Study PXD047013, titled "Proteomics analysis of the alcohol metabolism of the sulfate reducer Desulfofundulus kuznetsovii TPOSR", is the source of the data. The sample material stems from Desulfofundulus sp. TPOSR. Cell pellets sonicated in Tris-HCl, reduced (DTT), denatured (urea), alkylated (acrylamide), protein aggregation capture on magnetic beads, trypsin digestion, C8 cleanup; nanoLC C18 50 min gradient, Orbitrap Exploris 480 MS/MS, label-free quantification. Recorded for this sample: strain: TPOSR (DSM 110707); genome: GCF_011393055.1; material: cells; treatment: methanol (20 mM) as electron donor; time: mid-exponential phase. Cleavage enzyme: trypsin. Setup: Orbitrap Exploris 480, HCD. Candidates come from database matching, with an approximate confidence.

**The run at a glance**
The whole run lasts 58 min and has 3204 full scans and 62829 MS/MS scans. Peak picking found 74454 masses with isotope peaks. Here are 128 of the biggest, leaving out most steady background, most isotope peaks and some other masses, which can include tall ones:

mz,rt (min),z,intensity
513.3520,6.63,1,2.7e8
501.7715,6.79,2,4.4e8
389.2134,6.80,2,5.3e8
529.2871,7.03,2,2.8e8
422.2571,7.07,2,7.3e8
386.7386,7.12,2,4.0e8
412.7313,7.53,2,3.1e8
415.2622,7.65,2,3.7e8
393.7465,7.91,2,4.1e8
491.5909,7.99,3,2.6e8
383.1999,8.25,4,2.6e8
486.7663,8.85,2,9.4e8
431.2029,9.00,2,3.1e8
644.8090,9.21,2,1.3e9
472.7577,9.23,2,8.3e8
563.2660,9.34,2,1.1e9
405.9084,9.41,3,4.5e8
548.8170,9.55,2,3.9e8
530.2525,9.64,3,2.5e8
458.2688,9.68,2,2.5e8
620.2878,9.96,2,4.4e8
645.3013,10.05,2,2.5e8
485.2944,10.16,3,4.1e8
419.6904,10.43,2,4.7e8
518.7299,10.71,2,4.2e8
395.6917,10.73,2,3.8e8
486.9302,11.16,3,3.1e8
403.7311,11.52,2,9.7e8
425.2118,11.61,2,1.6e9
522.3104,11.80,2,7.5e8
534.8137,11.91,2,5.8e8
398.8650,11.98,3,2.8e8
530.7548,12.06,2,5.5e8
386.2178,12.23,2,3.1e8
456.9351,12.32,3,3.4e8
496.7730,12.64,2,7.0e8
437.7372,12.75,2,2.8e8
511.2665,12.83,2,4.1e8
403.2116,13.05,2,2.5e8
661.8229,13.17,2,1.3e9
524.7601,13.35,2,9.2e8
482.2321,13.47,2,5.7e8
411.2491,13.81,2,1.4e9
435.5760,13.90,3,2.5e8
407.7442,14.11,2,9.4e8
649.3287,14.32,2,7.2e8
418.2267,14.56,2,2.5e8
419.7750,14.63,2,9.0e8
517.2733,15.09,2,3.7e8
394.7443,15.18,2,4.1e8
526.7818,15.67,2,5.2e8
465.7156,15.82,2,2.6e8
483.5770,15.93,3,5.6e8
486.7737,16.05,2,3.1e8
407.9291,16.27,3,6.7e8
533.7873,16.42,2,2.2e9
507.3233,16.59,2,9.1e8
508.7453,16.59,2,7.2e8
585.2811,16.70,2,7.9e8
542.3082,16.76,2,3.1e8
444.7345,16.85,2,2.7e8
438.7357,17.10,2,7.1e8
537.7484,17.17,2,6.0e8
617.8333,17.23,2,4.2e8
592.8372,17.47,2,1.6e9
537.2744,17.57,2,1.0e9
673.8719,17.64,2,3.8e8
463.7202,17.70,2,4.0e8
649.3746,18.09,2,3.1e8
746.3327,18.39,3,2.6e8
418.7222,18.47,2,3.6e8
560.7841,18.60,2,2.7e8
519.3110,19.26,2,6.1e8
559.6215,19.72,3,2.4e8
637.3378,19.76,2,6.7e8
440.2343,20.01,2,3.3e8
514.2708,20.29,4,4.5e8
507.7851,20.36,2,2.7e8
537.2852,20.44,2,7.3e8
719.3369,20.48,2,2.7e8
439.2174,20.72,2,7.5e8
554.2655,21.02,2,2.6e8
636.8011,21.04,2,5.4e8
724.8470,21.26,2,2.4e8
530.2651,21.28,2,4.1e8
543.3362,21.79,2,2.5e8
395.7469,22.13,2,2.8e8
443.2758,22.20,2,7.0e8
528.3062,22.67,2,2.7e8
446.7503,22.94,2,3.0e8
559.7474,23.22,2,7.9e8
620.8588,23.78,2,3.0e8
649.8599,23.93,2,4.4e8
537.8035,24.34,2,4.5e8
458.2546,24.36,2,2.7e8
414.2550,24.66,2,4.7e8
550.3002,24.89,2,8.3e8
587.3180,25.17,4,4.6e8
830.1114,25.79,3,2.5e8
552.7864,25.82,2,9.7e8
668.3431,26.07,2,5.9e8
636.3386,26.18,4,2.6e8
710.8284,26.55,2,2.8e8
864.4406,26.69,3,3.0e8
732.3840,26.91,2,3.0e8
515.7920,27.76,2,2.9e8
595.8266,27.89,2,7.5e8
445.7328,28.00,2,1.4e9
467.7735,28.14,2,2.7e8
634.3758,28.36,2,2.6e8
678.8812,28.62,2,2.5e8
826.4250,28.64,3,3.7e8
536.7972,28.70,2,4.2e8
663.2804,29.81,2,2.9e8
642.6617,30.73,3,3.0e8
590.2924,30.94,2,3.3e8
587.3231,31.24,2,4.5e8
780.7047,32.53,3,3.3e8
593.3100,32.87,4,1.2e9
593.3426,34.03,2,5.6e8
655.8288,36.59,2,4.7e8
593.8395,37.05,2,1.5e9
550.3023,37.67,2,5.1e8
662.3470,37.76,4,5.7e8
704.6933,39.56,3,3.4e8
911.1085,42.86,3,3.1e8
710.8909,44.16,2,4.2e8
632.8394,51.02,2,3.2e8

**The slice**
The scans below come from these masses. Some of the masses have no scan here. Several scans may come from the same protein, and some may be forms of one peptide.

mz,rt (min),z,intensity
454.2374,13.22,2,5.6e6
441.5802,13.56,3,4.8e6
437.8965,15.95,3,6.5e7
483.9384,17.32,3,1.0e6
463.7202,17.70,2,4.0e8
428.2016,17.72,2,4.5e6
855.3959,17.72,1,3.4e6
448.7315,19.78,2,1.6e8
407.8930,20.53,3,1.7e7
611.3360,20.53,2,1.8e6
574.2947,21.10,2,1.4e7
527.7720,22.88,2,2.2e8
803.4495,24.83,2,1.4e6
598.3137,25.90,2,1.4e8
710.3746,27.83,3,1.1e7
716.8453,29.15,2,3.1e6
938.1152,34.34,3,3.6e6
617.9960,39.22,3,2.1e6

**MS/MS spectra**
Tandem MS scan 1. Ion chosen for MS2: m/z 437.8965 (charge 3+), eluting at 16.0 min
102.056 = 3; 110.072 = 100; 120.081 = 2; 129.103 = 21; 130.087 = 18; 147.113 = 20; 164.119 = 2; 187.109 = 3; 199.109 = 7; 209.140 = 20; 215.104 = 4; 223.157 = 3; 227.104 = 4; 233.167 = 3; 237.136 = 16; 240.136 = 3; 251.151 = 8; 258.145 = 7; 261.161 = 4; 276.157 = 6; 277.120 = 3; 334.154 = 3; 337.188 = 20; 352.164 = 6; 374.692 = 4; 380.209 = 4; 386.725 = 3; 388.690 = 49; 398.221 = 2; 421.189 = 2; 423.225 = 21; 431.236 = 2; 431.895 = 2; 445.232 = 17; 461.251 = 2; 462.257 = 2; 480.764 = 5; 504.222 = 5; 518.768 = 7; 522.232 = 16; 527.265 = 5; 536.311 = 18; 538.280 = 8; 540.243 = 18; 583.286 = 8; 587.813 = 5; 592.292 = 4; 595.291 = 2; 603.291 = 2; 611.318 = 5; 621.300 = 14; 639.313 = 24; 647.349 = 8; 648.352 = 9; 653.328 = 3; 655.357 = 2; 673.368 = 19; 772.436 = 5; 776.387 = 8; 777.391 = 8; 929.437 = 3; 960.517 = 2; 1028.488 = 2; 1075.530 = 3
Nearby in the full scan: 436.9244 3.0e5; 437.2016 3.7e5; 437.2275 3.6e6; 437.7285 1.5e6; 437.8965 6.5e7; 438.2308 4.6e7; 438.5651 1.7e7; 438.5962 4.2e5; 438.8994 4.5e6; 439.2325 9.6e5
Peak assignments: y(1)+ +K at 147.113, y(2)+ +E at 276.157, y(3)+ +F at 423.225, y(4)+ +L at 536.311, y(5)+ +H at 673.368, y(5)++ at 337.188, y(6)+ +V at 772.436, y(6)++ at 386.725, y(8)+ +ST at 960.517, y(8)++ at 480.764, y(9)++ +D at 538.280, y(10)++ +V at 587.813, b(2)+ +HV at 237.136, b(3)+ +D at 352.164, b(5)+ +ST at 540.243, b(6)+ +V at 639.313, b(7)++ +H at 388.690, b(8)++ +L at 445.232, b(9)++ +F at 518.768, b(10)++ +E at 583.286, y(1)-H2O+ at 129.103, y(1)-NH3+ at 130.087, y(2)-H2O+ at 258.145, y(5)-H2O+ at 655.357, b(3)-H2O+ at 334.154, b(4)-H2O+ at 421.189, b(5)-H2O+ at 522.232, b(6)-H2O+ at 621.300, a(2)+ at 209.140, a(6)+ at 611.318, precursor-H2O+++ at 431.895, internal-VD-CO at 187.109, internal-VD at 215.104, internal-HL-CO at 223.157, internal-LF-CO at 233.167, internal-HL at 251.151, internal-LF at 261.161, internal-FE at 277.120, internal-HLF at 398.221, internal-HLFE at 527.265, imm(E) at 102.056, imm(H) at 110.072, imm(F) at 120.081
ID: HVDSTVHLFEK (very strong, 99%)
From: Adenylylsulfate reductase subunit A (SAMN02745219_03058, A0A1M6L506, Desulfofundulus thermosubterraneus)

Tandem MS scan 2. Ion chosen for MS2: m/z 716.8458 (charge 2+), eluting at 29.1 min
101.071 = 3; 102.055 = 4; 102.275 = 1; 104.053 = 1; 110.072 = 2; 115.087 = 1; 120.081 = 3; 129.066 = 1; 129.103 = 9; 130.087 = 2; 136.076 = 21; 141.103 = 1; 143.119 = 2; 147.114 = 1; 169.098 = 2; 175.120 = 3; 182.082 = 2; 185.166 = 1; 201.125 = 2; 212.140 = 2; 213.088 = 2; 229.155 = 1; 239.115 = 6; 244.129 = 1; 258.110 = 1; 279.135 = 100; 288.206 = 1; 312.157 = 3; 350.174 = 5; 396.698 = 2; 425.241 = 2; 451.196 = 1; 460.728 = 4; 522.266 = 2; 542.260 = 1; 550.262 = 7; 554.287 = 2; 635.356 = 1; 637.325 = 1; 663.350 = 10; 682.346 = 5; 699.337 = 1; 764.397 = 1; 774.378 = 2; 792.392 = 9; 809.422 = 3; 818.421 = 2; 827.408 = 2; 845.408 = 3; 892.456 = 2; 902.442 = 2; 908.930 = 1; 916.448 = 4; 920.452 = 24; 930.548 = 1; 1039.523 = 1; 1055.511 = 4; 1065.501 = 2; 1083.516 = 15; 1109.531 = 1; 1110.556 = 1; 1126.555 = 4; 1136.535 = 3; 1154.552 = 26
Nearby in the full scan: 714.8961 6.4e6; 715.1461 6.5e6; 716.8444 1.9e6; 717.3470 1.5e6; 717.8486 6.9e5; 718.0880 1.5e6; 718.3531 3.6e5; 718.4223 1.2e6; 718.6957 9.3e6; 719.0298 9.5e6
Peak assignments: y(1)+ +Y at 182.082, y(2)+ +P at 279.135, y(3)+ +A at 350.174, b(2)+ +TH at 239.115, b(4)+ +PD at 451.196, b(5)+ +V at 550.262, b(6)+ +L at 663.350, b(7)+ +E at 792.392, b(7)++ at 396.698, b(8)+ +Q at 920.452, b(8)++ at 460.728, b(9)+ +Y at 1083.516, b(9)++ at 542.260, b(10)+ +A at 1154.552, b(7)-H2O+ at 774.378, b(8)-H2O+ at 902.442, b(9)-H2O+ at 1065.501, b(10)-H2O+ at 1136.535, a(5)+ at 522.266, a(6)+ at 635.356, a(7)+ at 764.397, a(8)+ at 892.456, a(10)+ at 1126.555, internal-AP-CO at 141.103, internal-AP at 169.098, internal-PD at 213.088, internal-EQ at 258.110, internal-PDV at 312.157, internal-PDVL at 425.241, internal-PDVLE at 554.287, internal-PDVLEQ at 682.346, imm(Q) at 101.071, imm(E) at 102.055, imm(H) at 110.072, imm(Y) at 136.076
ID: THPDVLEQYAPY (very strong, 99%)
From: Adenylylsulfate reductase subunit A (SAMN02745219_03058, A0A1M6L506, Desulfofundulus thermosubterraneus)

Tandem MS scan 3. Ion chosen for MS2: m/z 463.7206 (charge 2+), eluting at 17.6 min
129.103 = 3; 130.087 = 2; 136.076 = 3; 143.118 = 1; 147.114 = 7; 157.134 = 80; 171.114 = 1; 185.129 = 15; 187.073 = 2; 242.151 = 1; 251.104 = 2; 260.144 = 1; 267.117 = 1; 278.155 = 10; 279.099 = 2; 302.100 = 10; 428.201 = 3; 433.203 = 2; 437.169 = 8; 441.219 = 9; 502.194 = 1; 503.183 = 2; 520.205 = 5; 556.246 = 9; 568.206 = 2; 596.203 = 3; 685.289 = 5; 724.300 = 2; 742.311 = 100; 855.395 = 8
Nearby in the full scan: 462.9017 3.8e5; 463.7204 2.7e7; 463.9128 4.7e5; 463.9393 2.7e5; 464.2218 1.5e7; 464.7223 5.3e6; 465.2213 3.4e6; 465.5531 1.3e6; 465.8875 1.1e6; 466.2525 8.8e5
Peak assignments: y(1)+ +K at 147.114, y(2)+ +M at 278.155, y(3)+ +Y at 441.219, y(4)+ +D at 556.246, y(5)+ +E at 685.289, y(6)+ +G at 742.311, y(7)+ +L at 855.395, y(7)++ at 428.201, b(2)+ +AL at 185.129, b(3)+ +G at 242.151, y(1)-H2O+ at 129.103, y(1)-NH3+ at 130.087, y(2)-H2O+ at 260.144, y(6)-H2O+ at 724.300, a(2)+ at 157.134, internal-LG-CO at 143.118, internal-LG at 171.114, internal-GE at 187.073, internal-DY-CO at 251.104, internal-DY at 279.099, internal-GED at 302.100, imm(Y) at 136.076
ID: ALGEDYMK (very strong, 99%)
From: Adenylylsulfate reductase subunit A (SAMN02745219_03058, A0A1M6L506, Desulfofundulus thermosubterraneus)

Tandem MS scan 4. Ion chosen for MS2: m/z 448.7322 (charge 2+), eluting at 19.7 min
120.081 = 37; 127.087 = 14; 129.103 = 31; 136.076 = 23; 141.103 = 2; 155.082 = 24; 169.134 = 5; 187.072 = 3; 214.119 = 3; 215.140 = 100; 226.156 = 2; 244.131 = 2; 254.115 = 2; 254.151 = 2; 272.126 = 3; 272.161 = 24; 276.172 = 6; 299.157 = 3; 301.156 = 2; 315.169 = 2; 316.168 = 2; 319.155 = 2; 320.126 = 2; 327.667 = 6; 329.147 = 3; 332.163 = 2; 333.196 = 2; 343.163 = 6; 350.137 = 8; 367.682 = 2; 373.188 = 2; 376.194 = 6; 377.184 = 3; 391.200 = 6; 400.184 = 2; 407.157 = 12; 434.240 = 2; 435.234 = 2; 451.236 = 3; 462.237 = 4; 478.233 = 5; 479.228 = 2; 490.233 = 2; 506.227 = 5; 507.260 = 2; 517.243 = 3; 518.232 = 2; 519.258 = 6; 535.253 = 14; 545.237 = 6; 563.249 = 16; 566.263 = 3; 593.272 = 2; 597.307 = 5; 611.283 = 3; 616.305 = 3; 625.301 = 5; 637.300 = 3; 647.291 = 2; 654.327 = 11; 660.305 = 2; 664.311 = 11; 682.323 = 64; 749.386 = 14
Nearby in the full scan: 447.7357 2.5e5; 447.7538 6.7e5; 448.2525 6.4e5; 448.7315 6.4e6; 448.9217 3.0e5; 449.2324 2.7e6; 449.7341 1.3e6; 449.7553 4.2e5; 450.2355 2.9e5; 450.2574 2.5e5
Peak assignments: y(2)+ +PV at 215.140, y(3)+ +G at 272.161, y(7)+ at 749.386, b(2)+ +FK at 276.172, b(3)+ +D at 391.200, b(4)+ +A at 462.237, b(5)+ +Y at 625.301, b(6)+ +G at 682.323, y(3)-H2O+ at 254.151, b(3)-H2O+ at 373.188, b(6)-H2O+ at 664.311, a(4)+ at 434.240, a(5)+ at 597.307, a(6)+ at 654.327, internal-GP-CO at 127.087, internal-GP at 155.082, internal-DA at 187.072, internal-KD at 244.131, internal-KDA at 315.169, internal-DAY at 350.137, internal-DAYG at 407.157, internal-KDAY at 478.233, imm(F) at 120.081, imm(Y) at 136.076
ID: FKDAYGPV (very strong, 99%)
From: Adenylylsulfate reductase subunit A (SAMN02745219_03058, A0A1M6L506, Desulfofundulus thermosubterraneus)

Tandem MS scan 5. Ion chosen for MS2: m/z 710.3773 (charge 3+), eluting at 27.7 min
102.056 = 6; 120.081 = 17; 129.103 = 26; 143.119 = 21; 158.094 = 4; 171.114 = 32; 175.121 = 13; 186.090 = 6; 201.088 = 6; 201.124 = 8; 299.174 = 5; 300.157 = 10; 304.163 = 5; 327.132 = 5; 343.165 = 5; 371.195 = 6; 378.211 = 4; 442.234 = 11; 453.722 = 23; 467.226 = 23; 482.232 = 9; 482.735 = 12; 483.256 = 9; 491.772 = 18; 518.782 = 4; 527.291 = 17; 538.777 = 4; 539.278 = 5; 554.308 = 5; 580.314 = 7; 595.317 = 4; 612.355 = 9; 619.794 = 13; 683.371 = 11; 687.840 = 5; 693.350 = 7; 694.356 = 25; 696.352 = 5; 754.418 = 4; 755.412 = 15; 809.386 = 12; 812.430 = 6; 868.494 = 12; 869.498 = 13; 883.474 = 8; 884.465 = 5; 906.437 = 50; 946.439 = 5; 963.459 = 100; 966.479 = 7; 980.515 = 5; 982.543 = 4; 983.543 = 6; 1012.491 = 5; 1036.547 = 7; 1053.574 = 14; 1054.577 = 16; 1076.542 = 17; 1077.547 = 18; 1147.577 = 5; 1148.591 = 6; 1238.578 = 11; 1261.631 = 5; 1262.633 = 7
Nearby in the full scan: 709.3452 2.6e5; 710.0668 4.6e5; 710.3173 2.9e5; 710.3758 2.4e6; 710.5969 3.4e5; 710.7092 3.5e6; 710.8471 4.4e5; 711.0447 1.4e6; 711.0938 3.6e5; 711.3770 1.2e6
Peak assignments: y(1)+ +R at 175.121, y(2)+ +E at 304.163, y(3)+ +Y at 467.226, y(4)+ +I at 580.314, y(5)+ +N at 694.356, y(6)+ +D at 809.386, y(7)+ +P at 906.437, y(7)++ at 453.722, y(8)+ +G at 963.459, y(8)++ at 482.232, y(9)+ +L at 1076.542, y(9)++ at 538.777, y(10)+ +A at 1147.577, y(11)+ +N at 1261.631, b(2)+ +VA at 171.114, b(3)+ +E at 300.157, b(4)+ +A at 371.195, b(5)+ +A at 442.234, b(8)+ +KNA at 755.412, b(8)++ at 378.211, b(9)+ +L at 868.494, b(10)+ +N at 982.543, b(10)++ at 491.772, b(11)+ +A at 1053.574, b(11)++ at 527.291, y(1)-NH3+ at 158.094, y(8)-NH3+ at 946.439, b(10)-NH3++ at 483.256, b(11)-NH3+ at 1036.547, b(11)-NH3++ at 518.782, a(2)+ at 143.119, internal-NA at 186.090, internal-AE at 201.088, internal-NAL at 299.174, internal-PDN at 327.132, internal-DNI at 343.165, imm(E) at 102.056, y(9)++ isotope at 539.278, b(11)+ isotope at 1054.577, y(9)+ isotope at 1077.547, y(11)+ isotope at 1262.633
ID: VAEAAKNALNALGPDNIYER (very strong, 99%)
From: Adenylylsulfate reductase subunit A (SAMN02745219_03058, A0A1M6L506, Desulfofundulus thermosubterraneus)

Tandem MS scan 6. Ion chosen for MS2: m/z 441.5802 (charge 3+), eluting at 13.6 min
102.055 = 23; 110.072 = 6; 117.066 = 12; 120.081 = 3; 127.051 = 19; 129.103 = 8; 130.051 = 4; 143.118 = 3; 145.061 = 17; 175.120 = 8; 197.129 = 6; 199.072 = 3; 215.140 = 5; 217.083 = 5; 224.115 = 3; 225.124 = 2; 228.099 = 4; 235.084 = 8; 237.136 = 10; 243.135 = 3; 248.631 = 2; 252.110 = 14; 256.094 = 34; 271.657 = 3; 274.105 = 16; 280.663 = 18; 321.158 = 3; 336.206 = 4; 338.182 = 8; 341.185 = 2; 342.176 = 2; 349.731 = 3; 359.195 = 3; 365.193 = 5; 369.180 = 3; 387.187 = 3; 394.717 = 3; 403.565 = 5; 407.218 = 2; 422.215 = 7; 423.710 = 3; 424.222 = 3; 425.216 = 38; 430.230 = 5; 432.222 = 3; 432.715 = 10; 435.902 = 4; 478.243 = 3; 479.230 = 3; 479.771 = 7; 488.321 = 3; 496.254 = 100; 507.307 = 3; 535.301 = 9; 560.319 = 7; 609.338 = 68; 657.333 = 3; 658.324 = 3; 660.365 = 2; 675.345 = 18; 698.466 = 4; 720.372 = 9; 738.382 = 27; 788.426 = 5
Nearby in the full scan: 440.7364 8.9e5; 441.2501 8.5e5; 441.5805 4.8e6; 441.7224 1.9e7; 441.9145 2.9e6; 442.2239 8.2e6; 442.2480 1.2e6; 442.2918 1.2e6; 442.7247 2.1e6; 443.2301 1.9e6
Peak assignments: y(5)+ at 560.319, y(5)++ at 280.663, y(6)+ +D at 675.345, y(7)+ +I at 788.426, y(7)++ at 394.717, y(9)++ +GL at 479.771, y(11)+++ +HL at 403.565, b(2)+ +NH at 252.110, b(3)+ +L at 365.193, b(4)+ +G at 422.215, b(5)+ +L at 535.301, y(1)-H2O+ at 129.103, y(5)-H2O++ at 271.657, y(6)-H2O+ at 657.333, y(6)-NH3+ at 658.324, b(2)-NH3+ at 235.084, a(2)+ at 224.115, a(5)+ at 507.307, precursor-NH3+++ at 435.902, imm(E) at 102.055, imm(H) at 110.072
ID: NHLGLIDERAGK (very strong, 99%)
From: Adenylylsulfate reductase subunit A (SAMN02745219_03058, A0A1M6L506, Desulfofundulus thermosubterraneus)

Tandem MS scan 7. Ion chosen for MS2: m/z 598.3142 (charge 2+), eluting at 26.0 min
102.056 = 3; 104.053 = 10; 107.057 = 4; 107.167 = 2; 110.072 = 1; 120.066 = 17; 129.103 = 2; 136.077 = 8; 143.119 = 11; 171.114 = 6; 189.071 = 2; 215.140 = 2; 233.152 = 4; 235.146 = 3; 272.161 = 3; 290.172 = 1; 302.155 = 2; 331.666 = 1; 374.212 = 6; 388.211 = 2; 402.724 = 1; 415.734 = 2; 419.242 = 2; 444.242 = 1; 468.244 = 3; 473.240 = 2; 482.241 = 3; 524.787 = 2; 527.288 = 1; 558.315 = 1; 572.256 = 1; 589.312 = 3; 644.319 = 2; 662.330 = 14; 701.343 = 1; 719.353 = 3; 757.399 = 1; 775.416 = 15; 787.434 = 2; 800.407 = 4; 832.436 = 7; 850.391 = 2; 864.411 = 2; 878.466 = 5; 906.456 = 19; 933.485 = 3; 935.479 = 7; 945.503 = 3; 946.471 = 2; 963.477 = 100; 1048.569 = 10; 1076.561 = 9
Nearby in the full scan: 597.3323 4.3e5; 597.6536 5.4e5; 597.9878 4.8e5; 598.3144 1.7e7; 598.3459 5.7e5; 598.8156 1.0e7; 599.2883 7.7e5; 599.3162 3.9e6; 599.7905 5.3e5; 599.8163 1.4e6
Peak assignments: y(1)+ +T at 120.066, y(2)+ +I at 233.152, y(3)+ +G at 290.172, y(8)+ at 933.485, b(3)+ +YVR at 419.242, b(5)+ +QD at 662.330, b(5)++ at 331.666, b(6)+ +L at 775.416, b(6)++ at 388.211, b(7)+ +M at 906.456, b(8)+ +G at 963.477, b(8)++ at 482.241, b(9)+ +I at 1076.561, y(1)-H2O+ at 102.056, y(2)-H2O+ at 215.140, y(3)-H2O+ at 272.161, b(5)-H2O+ at 644.319, b(6)-H2O+ at 757.399, b(8)-H2O++ at 473.240, a(2)+ at 235.146, a(7)+ at 878.466, a(8)+ at 935.479, a(9)+ at 1048.569, precursor-H2O++ at 589.312, internal-GI-CO at 143.119, internal-GI at 171.114, internal-MG at 189.071, internal-LMG at 302.155, imm(M) at 104.053, imm(Y) at 136.077
ID: YVRQDLMGIT (very strong, 99%)
From: Adenylylsulfate reductase subunit A (SAMN02745219_03058, A0A1M6L506, Desulfofundulus thermosubterraneus)

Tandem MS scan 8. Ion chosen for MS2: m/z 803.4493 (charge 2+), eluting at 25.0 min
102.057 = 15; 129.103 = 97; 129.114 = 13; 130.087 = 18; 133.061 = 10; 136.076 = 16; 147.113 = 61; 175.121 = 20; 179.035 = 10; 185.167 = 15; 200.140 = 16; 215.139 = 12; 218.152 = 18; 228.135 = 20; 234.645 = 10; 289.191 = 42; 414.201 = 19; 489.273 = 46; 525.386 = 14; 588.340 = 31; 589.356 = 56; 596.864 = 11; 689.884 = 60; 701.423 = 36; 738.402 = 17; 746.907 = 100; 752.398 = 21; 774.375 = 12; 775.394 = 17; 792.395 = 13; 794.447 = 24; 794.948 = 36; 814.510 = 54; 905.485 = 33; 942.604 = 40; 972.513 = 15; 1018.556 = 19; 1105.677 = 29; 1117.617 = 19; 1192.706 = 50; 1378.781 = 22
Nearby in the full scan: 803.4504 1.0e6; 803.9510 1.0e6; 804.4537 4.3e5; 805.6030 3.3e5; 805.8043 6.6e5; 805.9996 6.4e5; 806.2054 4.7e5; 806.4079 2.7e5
Peak assignments: y(1)+ +K at 147.113, y(2)+ +A at 218.152, y(3)+ +A at 289.191, y(5)+ +AE at 489.273, y(6)+ +V at 588.340, y(7)+ +I at 701.423, y(8)+ +I at 814.510, y(9)+ +K at 942.604, y(10)+ +Y at 1105.677, y(11)+ +S at 1192.706, y(11)++ at 596.864, y(13)+ +GE at 1378.781, y(13)++ at 689.884, y(14)++ +N at 746.907, b(2)+ +IN at 228.135, b(4)+ +GE at 414.201, b(7)+ +SYK at 792.395, b(8)+ +I at 905.485, b(9)+ +I at 1018.556, b(10)+ +V at 1117.617, y(1)-H2O+ at 129.103, y(1)-NH3+ at 130.087, y(14)-NH3++ at 738.402, b(7)-H2O+ at 774.375, a(2)+ at 200.140, precursor-H2O++ at 794.447, precursor-NH3++ at 794.948, imm(E) at 102.057, imm(Y) at 136.076
ID: INGESYKIIVAEAAK (very strong, 99%)
From: Adenylylsulfate reductase subunit A (SAMN02745219_03058, A0A1M6L506, Desulfofundulus thermosubterraneus)

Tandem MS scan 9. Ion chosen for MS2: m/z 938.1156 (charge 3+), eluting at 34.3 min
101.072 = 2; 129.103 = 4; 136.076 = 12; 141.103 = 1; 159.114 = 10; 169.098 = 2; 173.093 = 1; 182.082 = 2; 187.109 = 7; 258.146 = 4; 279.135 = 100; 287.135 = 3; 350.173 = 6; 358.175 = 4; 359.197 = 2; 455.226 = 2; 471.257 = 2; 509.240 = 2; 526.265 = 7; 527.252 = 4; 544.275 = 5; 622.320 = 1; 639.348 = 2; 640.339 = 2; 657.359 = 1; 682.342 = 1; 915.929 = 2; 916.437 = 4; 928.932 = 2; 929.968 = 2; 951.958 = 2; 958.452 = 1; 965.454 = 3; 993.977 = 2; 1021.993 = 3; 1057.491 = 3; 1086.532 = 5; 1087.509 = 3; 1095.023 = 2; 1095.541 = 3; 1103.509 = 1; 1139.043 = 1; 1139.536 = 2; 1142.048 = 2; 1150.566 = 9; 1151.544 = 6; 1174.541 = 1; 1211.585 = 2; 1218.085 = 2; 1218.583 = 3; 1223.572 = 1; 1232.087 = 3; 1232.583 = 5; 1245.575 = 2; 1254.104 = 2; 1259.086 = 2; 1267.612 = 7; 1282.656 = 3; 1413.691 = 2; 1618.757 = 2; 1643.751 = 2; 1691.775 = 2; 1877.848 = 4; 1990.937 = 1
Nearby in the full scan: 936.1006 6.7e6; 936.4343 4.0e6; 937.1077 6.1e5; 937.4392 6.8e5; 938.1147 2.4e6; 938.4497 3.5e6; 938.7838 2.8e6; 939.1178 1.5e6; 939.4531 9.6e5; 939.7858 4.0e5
Compared with scan 2, the neutral mass is about 1379.65 Da heavier. The peaks in common include that scan's y(1)+, y(2)+ and y(3)+. Shifted by that mass, divided by the ion's charge: that scan's b(2)+ to 1618.757 (b(15)+ here), b(7)++ to 1086.532 (b(20)++ here), b(8)++ to 1150.566 (b(21)++ here), b(9)++ to 1232.087 (b(22)++ here).
Peak assignments: y(1)+ +Y at 182.082, y(2)+ +P at 279.135, y(3)+ +A at 350.173, b(2)+ +SV at 187.109, b(3)+ +A at 258.146, b(4)+ +T at 359.197, b(6)+ +NA at 544.275, b(7)+ +L at 657.359, b(10)+ +GED at 958.452, b(15)+ at 1618.757, b(17)++ +PD at 915.929, b(18)++ +V at 965.454, b(19)++ +L at 1021.993, b(20)++ +E at 1086.532, b(21)++ +Q at 1150.566, b(22)++ +Y at 1232.087, b(23)++ +A at 1267.612, y(21)-H2O++ at 1218.583, b(2)-H2O+ at 169.098, b(5)-H2O+ at 455.226, b(6)-H2O+ at 526.265, b(6)-NH3+ at 527.252, b(7)-H2O+ at 639.348, b(7)-NH3+ at 640.339, b(11)-H2O+ at 1103.509, b(21)-NH3++ at 1142.048, b(22)-NH3++ at 1223.572, b(23)-NH3++ at 1259.086, a(2)+ at 159.114, internal-AT at 173.093, internal-ATN at 287.135, internal-ATNA at 358.175, internal-PDVLEQ at 682.342, imm(Q) at 101.072, imm(Y) at 136.076, b(17)++ isotope at 916.437, b(22)++ isotope at 1232.583
ID: SVATNALGEDYMKTHPDVLEQYAPY (very strong, 99%)
From: Adenylylsulfate reductase subunit A (SAMN02745219_03058, A0A1M6L506, Desulfofundulus thermosubterraneus)

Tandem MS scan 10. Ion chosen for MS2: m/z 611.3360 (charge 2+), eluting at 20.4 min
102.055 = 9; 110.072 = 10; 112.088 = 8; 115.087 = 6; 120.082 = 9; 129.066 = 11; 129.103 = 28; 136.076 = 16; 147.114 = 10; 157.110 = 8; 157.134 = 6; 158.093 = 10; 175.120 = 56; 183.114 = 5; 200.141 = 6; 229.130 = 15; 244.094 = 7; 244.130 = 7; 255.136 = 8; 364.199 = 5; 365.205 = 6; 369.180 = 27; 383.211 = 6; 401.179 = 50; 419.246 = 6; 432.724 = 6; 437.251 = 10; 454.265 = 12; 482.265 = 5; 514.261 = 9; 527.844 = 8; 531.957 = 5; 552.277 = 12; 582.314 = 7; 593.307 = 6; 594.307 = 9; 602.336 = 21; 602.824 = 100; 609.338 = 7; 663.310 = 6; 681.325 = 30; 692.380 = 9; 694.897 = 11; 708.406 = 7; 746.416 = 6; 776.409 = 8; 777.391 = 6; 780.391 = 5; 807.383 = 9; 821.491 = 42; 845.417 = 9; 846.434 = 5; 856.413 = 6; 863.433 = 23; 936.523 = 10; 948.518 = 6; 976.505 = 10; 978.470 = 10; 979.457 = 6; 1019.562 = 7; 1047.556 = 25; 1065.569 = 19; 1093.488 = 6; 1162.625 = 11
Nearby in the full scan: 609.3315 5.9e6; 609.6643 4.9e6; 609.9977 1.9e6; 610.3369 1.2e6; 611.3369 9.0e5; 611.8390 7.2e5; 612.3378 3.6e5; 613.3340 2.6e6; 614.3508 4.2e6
Peak assignments: y(1)+ +R at 175.120, y(5)+ at 609.338, y(6)+ +V at 708.406, y(7)+ +L at 821.491, y(8)+ +D at 936.523, y(9)+ +E at 1065.569, b(3)+ +RED at 401.179, b(4)+ +L at 514.261, b(7)+ +VYS at 863.433, b(8)+ +I at 976.505, b(9)+ +A at 1047.556, y(1)-H2O+ at 157.110, y(1)-NH3+ at 158.093, y(2)-NH3+ at 229.130, b(7)-H2O+ at 845.417, a(8)+ at 948.518, a(9)+ at 1019.562, precursor-H2O++ at 602.336, precursor-NH3++ at 602.824, imm(E) at 102.055, imm(R-NH3) at 112.088, imm(Y) at 136.076
ID: REDLVYSIAR (very strong, 99%)
From: Adenylylsulfate reductase subunit A (SAMN02745219_03058, A0A1M6L506, Desulfofundulus thermosubterraneus)

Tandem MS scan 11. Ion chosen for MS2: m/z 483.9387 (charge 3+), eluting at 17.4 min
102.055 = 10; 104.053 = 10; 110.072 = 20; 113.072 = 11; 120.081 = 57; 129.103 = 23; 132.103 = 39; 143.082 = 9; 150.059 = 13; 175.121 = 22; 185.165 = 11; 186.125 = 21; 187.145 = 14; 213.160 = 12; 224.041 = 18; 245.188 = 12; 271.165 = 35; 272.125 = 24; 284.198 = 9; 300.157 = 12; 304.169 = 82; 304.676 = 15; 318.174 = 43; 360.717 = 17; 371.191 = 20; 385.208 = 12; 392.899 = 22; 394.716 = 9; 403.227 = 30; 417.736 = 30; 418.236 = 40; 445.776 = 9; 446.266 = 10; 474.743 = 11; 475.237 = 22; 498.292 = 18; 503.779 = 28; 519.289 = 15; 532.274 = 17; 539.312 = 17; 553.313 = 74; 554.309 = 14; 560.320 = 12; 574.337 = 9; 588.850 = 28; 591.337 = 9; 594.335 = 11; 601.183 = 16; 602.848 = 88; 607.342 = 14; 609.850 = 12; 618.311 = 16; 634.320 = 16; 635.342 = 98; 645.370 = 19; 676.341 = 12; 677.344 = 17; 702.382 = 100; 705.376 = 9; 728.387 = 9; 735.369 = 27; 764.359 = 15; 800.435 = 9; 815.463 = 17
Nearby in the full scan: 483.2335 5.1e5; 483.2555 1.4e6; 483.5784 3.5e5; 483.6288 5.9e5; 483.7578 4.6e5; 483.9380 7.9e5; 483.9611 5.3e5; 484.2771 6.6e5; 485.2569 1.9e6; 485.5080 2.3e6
Peak assignments: y(1)+ +R at 175.121, y(4)+ +IDE at 532.274, y(6)+ +GL at 702.382, y(7)+ +L at 815.463, b(5)+ at 635.342, b(5)++ at 318.174, b(7)++ +LG at 403.227, b(5)-NH3+ at 618.311, b(7)-NH3++ at 394.716, a(5)+ at 607.342, internal-LGL at 284.198, imm(E) at 102.055, imm(H) at 110.072
ID: NLRNHLGLIDER (strong, 90%)
From: Adenylylsulfate reductase subunit A (SAMN02745219_03058, A0A1M6L506, Desulfofundulus thermosubterraneus)

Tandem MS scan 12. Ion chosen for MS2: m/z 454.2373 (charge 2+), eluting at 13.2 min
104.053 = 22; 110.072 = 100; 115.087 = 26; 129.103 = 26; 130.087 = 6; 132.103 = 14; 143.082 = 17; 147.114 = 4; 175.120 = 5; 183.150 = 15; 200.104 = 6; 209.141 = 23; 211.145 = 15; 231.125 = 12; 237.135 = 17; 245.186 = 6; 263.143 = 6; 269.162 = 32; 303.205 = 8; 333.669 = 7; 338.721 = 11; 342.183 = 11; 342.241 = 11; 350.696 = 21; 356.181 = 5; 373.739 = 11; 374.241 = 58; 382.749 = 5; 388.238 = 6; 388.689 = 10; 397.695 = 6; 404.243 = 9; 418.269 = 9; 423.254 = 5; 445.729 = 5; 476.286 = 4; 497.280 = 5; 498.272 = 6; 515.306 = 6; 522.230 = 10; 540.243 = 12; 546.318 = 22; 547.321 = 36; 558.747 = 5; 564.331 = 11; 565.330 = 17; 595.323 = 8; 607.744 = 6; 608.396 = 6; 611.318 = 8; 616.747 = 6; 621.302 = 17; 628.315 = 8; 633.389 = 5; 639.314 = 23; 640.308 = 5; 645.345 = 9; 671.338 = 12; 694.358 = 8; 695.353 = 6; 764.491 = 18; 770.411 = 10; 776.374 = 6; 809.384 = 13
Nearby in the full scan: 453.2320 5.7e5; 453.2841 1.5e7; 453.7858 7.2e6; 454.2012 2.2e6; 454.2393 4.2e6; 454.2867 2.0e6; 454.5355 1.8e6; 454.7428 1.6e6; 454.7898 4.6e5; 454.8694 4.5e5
Compared with scan 1, this peptide measures about 404.21 Da lighter. Shared peaks include that scan's b(2)+, b(5)+, b(6)+ and b(7)++. Shifted by that mass: that scan's y(4)+ to 132.103 (y(1)+ here), y(5)+ to 269.162 (y(2)+ here).
Peak assignments: y(1)+ +L at 132.103, y(2)+ +H at 269.162, y(6)+ at 671.338, y(7)+ +V at 770.411, b(2)+ +HV at 237.135, b(5)+ +DST at 540.243, b(6)+ +V at 639.314, b(7)+ +H at 776.374, b(7)++ at 388.689, b(5)-H2O+ at 522.230, b(6)-H2O+ at 621.302, a(2)+ at 209.141, a(6)+ at 611.318, precursor-NH3++ at 445.729, imm(H) at 110.072
ID: HVDSTVHL (strong, 95%)
From: Adenylylsulfate reductase subunit A (SAMN02745219_03058, A0A1M6L506, Desulfofundulus thermosubterraneus)

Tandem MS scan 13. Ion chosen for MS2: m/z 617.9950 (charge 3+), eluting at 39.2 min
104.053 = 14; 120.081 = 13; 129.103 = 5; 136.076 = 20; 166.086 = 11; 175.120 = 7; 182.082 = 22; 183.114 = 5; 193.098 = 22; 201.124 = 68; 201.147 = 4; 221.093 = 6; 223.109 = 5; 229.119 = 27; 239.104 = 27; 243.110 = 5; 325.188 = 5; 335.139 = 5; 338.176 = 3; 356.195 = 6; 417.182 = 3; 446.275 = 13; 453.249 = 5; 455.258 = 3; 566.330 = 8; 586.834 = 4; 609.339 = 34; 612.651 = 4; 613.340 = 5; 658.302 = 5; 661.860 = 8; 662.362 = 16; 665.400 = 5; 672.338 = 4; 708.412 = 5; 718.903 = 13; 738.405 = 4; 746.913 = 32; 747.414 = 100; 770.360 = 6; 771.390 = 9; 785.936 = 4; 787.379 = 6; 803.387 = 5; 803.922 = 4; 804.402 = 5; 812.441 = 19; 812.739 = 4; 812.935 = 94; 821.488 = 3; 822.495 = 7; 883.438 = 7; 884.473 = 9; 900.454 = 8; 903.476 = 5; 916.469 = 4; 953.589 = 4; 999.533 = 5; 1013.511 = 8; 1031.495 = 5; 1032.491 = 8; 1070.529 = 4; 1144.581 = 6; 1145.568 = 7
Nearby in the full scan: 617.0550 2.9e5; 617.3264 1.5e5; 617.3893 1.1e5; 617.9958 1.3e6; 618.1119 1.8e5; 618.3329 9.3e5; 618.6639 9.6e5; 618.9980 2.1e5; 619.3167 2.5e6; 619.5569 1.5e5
Relative to scan 10, the neutral mass is about 630.31 Da heavier. The peaks in common include that scan's y(1)+, y(5)+, y(6)+ and y(7)+. Shifted by that mass: scan 10's b(3)+ to 1031.495 (b(9)+ here), b(4)+ to 1144.581 (b(10)+ here).
Peak assignments: y(1)+ +R at 175.120, y(4)+ +SIA at 446.275, y(5)+ +Y at 609.339, y(6)+ +V at 708.412, y(7)+ +L at 821.488, y(11)++ at 661.860, y(13)++ +GI at 746.913, y(14)++ +M at 812.441, b(2)+ +DL at 229.119, b(4)+ +MG at 417.182, b(8)+ at 916.469, b(9)+ +D at 1031.495, b(10)+ +L at 1144.581, b(14)++ at 803.922, y(13)-NH3++ at 738.405, a(2)+ at 201.124, imm(M) at 104.053, imm(Y) at 136.076
ID: DLMGITREDLVYSIAR (very strong, 99%)
From: Adenylylsulfate reductase subunit A (SAMN02745219_03058, A0A1M6L506, Desulfofundulus thermosubterraneus)

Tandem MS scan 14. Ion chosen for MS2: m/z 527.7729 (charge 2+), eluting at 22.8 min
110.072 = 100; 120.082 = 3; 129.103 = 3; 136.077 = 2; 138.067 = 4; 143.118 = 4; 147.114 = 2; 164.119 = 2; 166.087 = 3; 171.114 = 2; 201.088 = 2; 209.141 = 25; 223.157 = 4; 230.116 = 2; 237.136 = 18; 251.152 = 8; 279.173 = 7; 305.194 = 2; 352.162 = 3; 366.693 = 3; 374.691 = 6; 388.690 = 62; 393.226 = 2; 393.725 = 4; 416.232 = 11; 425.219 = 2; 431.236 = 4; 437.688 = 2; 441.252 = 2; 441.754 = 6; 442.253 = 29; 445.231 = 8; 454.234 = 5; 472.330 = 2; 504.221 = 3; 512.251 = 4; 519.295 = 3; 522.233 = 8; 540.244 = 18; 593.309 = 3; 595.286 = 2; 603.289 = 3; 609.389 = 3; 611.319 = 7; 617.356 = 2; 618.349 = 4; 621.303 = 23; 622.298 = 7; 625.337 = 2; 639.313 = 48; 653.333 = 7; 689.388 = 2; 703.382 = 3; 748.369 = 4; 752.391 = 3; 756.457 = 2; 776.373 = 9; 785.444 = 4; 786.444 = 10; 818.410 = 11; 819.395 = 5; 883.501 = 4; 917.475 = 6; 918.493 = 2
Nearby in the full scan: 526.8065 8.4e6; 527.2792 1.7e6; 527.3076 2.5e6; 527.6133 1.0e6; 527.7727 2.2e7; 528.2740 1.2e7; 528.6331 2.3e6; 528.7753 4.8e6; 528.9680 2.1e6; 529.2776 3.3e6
Relative to scan 12, the neutral mass is about 147.07 Da heavier. Recurring here: scan 12's b(2)+, b(5)+, b(6)+, b(7)+ and b(7)++. Moved by the same mass: scan 12's y(1)+ to 279.173 (y(2)+ here), y(2)+ to 416.232 (y(3)+ here), y(6)+ to 818.410 (y(7)+ here), y(7)+ to 917.475 (y(8)+ here).
Peak assignments: y(1)+ +F at 166.087, y(2)+ +L at 279.173, y(3)+ +H at 416.232, y(6)+ +STV at 703.382, y(7)+ +D at 818.410, y(8)+ +V at 917.475, b(2)+ +HV at 237.136, b(3)+ +D at 352.162, b(5)+ +ST at 540.244, b(6)+ +V at 639.313, b(7)+ +H at 776.373, b(7)++ at 388.690, b(8)++ +L at 445.231, b(5)-H2O+ at 522.233, b(6)-H2O+ at 621.303, a(2)+ at 209.141, a(5)+ at 512.251, a(6)+ at 611.319, internal-HL-CO at 223.157, internal-HL at 251.152, internal-STVH at 425.219, imm(H) at 110.072, imm(F) at 120.082
ID: HVDSTVHLF (very strong, 99%)
From: Adenylylsulfate reductase subunit A (SAMN02745219_03058, A0A1M6L506, Desulfofundulus thermosubterraneus)

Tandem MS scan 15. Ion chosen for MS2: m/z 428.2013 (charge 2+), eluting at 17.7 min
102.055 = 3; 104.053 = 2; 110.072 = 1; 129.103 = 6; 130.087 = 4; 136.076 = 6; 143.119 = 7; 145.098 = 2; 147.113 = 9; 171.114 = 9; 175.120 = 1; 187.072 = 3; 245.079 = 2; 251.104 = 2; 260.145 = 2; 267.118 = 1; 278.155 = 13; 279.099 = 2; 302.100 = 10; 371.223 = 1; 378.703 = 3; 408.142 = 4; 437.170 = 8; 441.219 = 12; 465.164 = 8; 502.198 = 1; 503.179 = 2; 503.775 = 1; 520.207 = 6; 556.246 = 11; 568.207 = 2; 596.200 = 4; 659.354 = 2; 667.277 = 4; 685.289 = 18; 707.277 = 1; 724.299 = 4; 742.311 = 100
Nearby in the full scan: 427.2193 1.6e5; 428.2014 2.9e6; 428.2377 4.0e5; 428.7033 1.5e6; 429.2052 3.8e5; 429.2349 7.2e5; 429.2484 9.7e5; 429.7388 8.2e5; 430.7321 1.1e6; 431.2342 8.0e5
Compared with scan 3, the neutral mass is about 71.04 Da lighter. The two peak together, so the shorter may have broken off the longer in the ion source. The peaks in common include scan 3's y(1)+, y(2)+, y(3)+, y(4)+, y(5)+ and y(6)+. Shifted by that mass: scan 3's b(3)+ to 171.114 (b(2)+ here).
Peak assignments: y(1)+ +K at 147.113, y(2)+ +M at 278.155, y(3)+ +Y at 441.219, y(4)+ +D at 556.246, y(5)+ +E at 685.289, y(6)+ +G at 742.311, b(2)+ +LG at 171.114, y(1)-H2O+ at 129.103, y(1)-NH3+ at 130.087, y(2)-H2O+ at 260.145, y(5)-H2O+ at 667.277, y(6)-H2O+ at 724.299, a(2)+ at 143.119, internal-GE at 187.072, internal-ED at 245.079, internal-DY-CO at 251.104, internal-DY at 279.099, internal-GED at 302.100, internal-EDY at 408.142, internal-GEDY at 465.164, imm(E) at 102.055, imm(M) at 104.053, imm(Y) at 136.076
ID: LGEDYMK (very strong, 99%)
From: Adenylylsulfate reductase subunit A (SAMN02745219_03058, A0A1M6L506, Desulfofundulus thermosubterraneus)

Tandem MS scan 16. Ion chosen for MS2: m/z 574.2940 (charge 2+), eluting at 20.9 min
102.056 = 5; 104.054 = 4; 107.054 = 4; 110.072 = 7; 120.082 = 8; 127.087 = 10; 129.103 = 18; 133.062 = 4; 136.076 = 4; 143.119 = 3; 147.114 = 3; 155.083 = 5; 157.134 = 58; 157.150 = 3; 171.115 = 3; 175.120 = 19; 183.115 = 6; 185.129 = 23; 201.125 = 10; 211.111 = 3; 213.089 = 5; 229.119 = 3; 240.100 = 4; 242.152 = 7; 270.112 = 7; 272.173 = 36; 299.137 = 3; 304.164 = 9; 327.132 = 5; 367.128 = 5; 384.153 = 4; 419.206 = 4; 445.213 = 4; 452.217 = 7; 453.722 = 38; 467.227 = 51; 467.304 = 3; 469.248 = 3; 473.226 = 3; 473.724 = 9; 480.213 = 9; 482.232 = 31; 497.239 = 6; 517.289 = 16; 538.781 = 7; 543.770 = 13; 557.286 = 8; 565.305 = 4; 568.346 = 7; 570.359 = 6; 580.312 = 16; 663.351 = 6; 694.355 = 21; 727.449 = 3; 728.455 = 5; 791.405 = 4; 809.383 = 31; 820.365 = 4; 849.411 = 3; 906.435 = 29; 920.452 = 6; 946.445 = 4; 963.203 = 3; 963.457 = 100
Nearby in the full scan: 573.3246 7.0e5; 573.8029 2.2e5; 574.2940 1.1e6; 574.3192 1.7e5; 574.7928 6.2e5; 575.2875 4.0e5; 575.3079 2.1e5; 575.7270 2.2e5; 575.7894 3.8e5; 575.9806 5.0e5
Compared with scan 5, the neutral mass is about 981.54 Da lighter. Recurring here: scan 5's y(4)+, y(5)+, y(6)+, y(7)+, y(7)++, y(8)+, y(8)++ and y(9)++.
Peak assignments: y(1)+ +R at 175.120, y(2)+ +E at 304.164, y(3)+ +Y at 467.227, y(4)+ +I at 580.312, y(5)+ +N at 694.355, y(6)+ +D at 809.383, y(7)+ +P at 906.435, y(7)++ at 453.722, y(8)+ +G at 963.457, y(8)++ at 482.232, y(9)++ +L at 538.781, b(2)+ +AL at 185.129, b(3)+ +G at 242.152, y(7)-NH3++ at 445.213, y(8)-H2O++ at 473.226, y(8)-NH3++ at 473.724, b(7)-H2O+ at 663.351, a(2)+ at 157.134, internal-GP-CO at 127.087, internal-LG-CO at 143.119, internal-GP at 155.083, internal-LG at 171.115, internal-PD at 213.089, internal-GPD at 270.112, internal-PDN at 327.132, internal-GPDN at 384.153, imm(E) at 102.056, imm(Y) at 136.076
ID: ALGPDNIYER (very strong, 99%)
From: Adenylylsulfate reductase subunit A (SAMN02745219_03058, A0A1M6L506, Desulfofundulus thermosubterraneus)

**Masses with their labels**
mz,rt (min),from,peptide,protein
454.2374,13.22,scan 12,HVDSTVHL,Adenylylsulfate reductase subunit A (A0A1M6L506)
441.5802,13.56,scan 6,NHLGLIDERAGK,Adenylylsulfate reductase subunit A (A0A1M6L506)
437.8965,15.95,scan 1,HVDSTVHLFEK,Adenylylsulfate reductase subunit A (A0A1M6L506)
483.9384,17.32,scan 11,NLRNHLGLIDER,Adenylylsulfate reductase subunit A (A0A1M6L506)
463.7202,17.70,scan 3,ALGEDYMK,Adenylylsulfate reductase subunit A (A0A1M6L506)
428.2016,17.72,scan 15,LGEDYMK,Adenylylsulfate reductase subunit A (A0A1M6L506)
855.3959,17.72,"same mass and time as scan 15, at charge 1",LGEDYMK,Adenylylsulfate reductase subunit A (A0A1M6L506)
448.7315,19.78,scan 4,FKDAYGPV,Adenylylsulfate reductase subunit A (A0A1M6L506)
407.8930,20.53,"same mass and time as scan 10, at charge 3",REDLVYSIAR,Adenylylsulfate reductase subunit A (A0A1M6L506)
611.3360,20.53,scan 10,REDLVYSIAR,Adenylylsulfate reductase subunit A (A0A1M6L506)
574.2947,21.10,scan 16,ALGPDNIYER,Adenylylsulfate reductase subunit A (A0A1M6L506)
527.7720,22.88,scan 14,HVDSTVHLF,Adenylylsulfate reductase subunit A (A0A1M6L506)
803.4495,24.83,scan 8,INGESYKIIVAEAAK,Adenylylsulfate reductase subunit A (A0A1M6L506)
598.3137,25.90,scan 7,YVRQDLMGIT,Adenylylsulfate reductase subunit A (A0A1M6L506)
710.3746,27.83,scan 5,VAEAAKNALNALGPDNIYER,Adenylylsulfate reductase subunit A (A0A1M6L506)
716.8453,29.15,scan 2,THPDVLEQYAPY,Adenylylsulfate reductase subunit A (A0A1M6L506)
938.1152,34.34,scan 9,SVATNALGEDYMKTHPDVLEQYAPY,Adenylylsulfate reductase subunit A (A0A1M6L506)
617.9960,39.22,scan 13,DLMGITREDLVYSIAR,Adenylylsulfate reductase subunit A (A0A1M6L506)

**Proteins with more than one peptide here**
- Scans 1, 2, 3, 4, 5, 6, 7, 8, 9, 10, 11, 12, 13, 14, 15 and 16: 16 peptides of Adenylylsulfate reductase subunit A (SAMN02745219_03058, A0A1M6L506, Desulfofundulus thermosubterraneus). These scans cover residues 80-110, 133-161, 251-258, 267-291 and 300-314 of its 627 residues.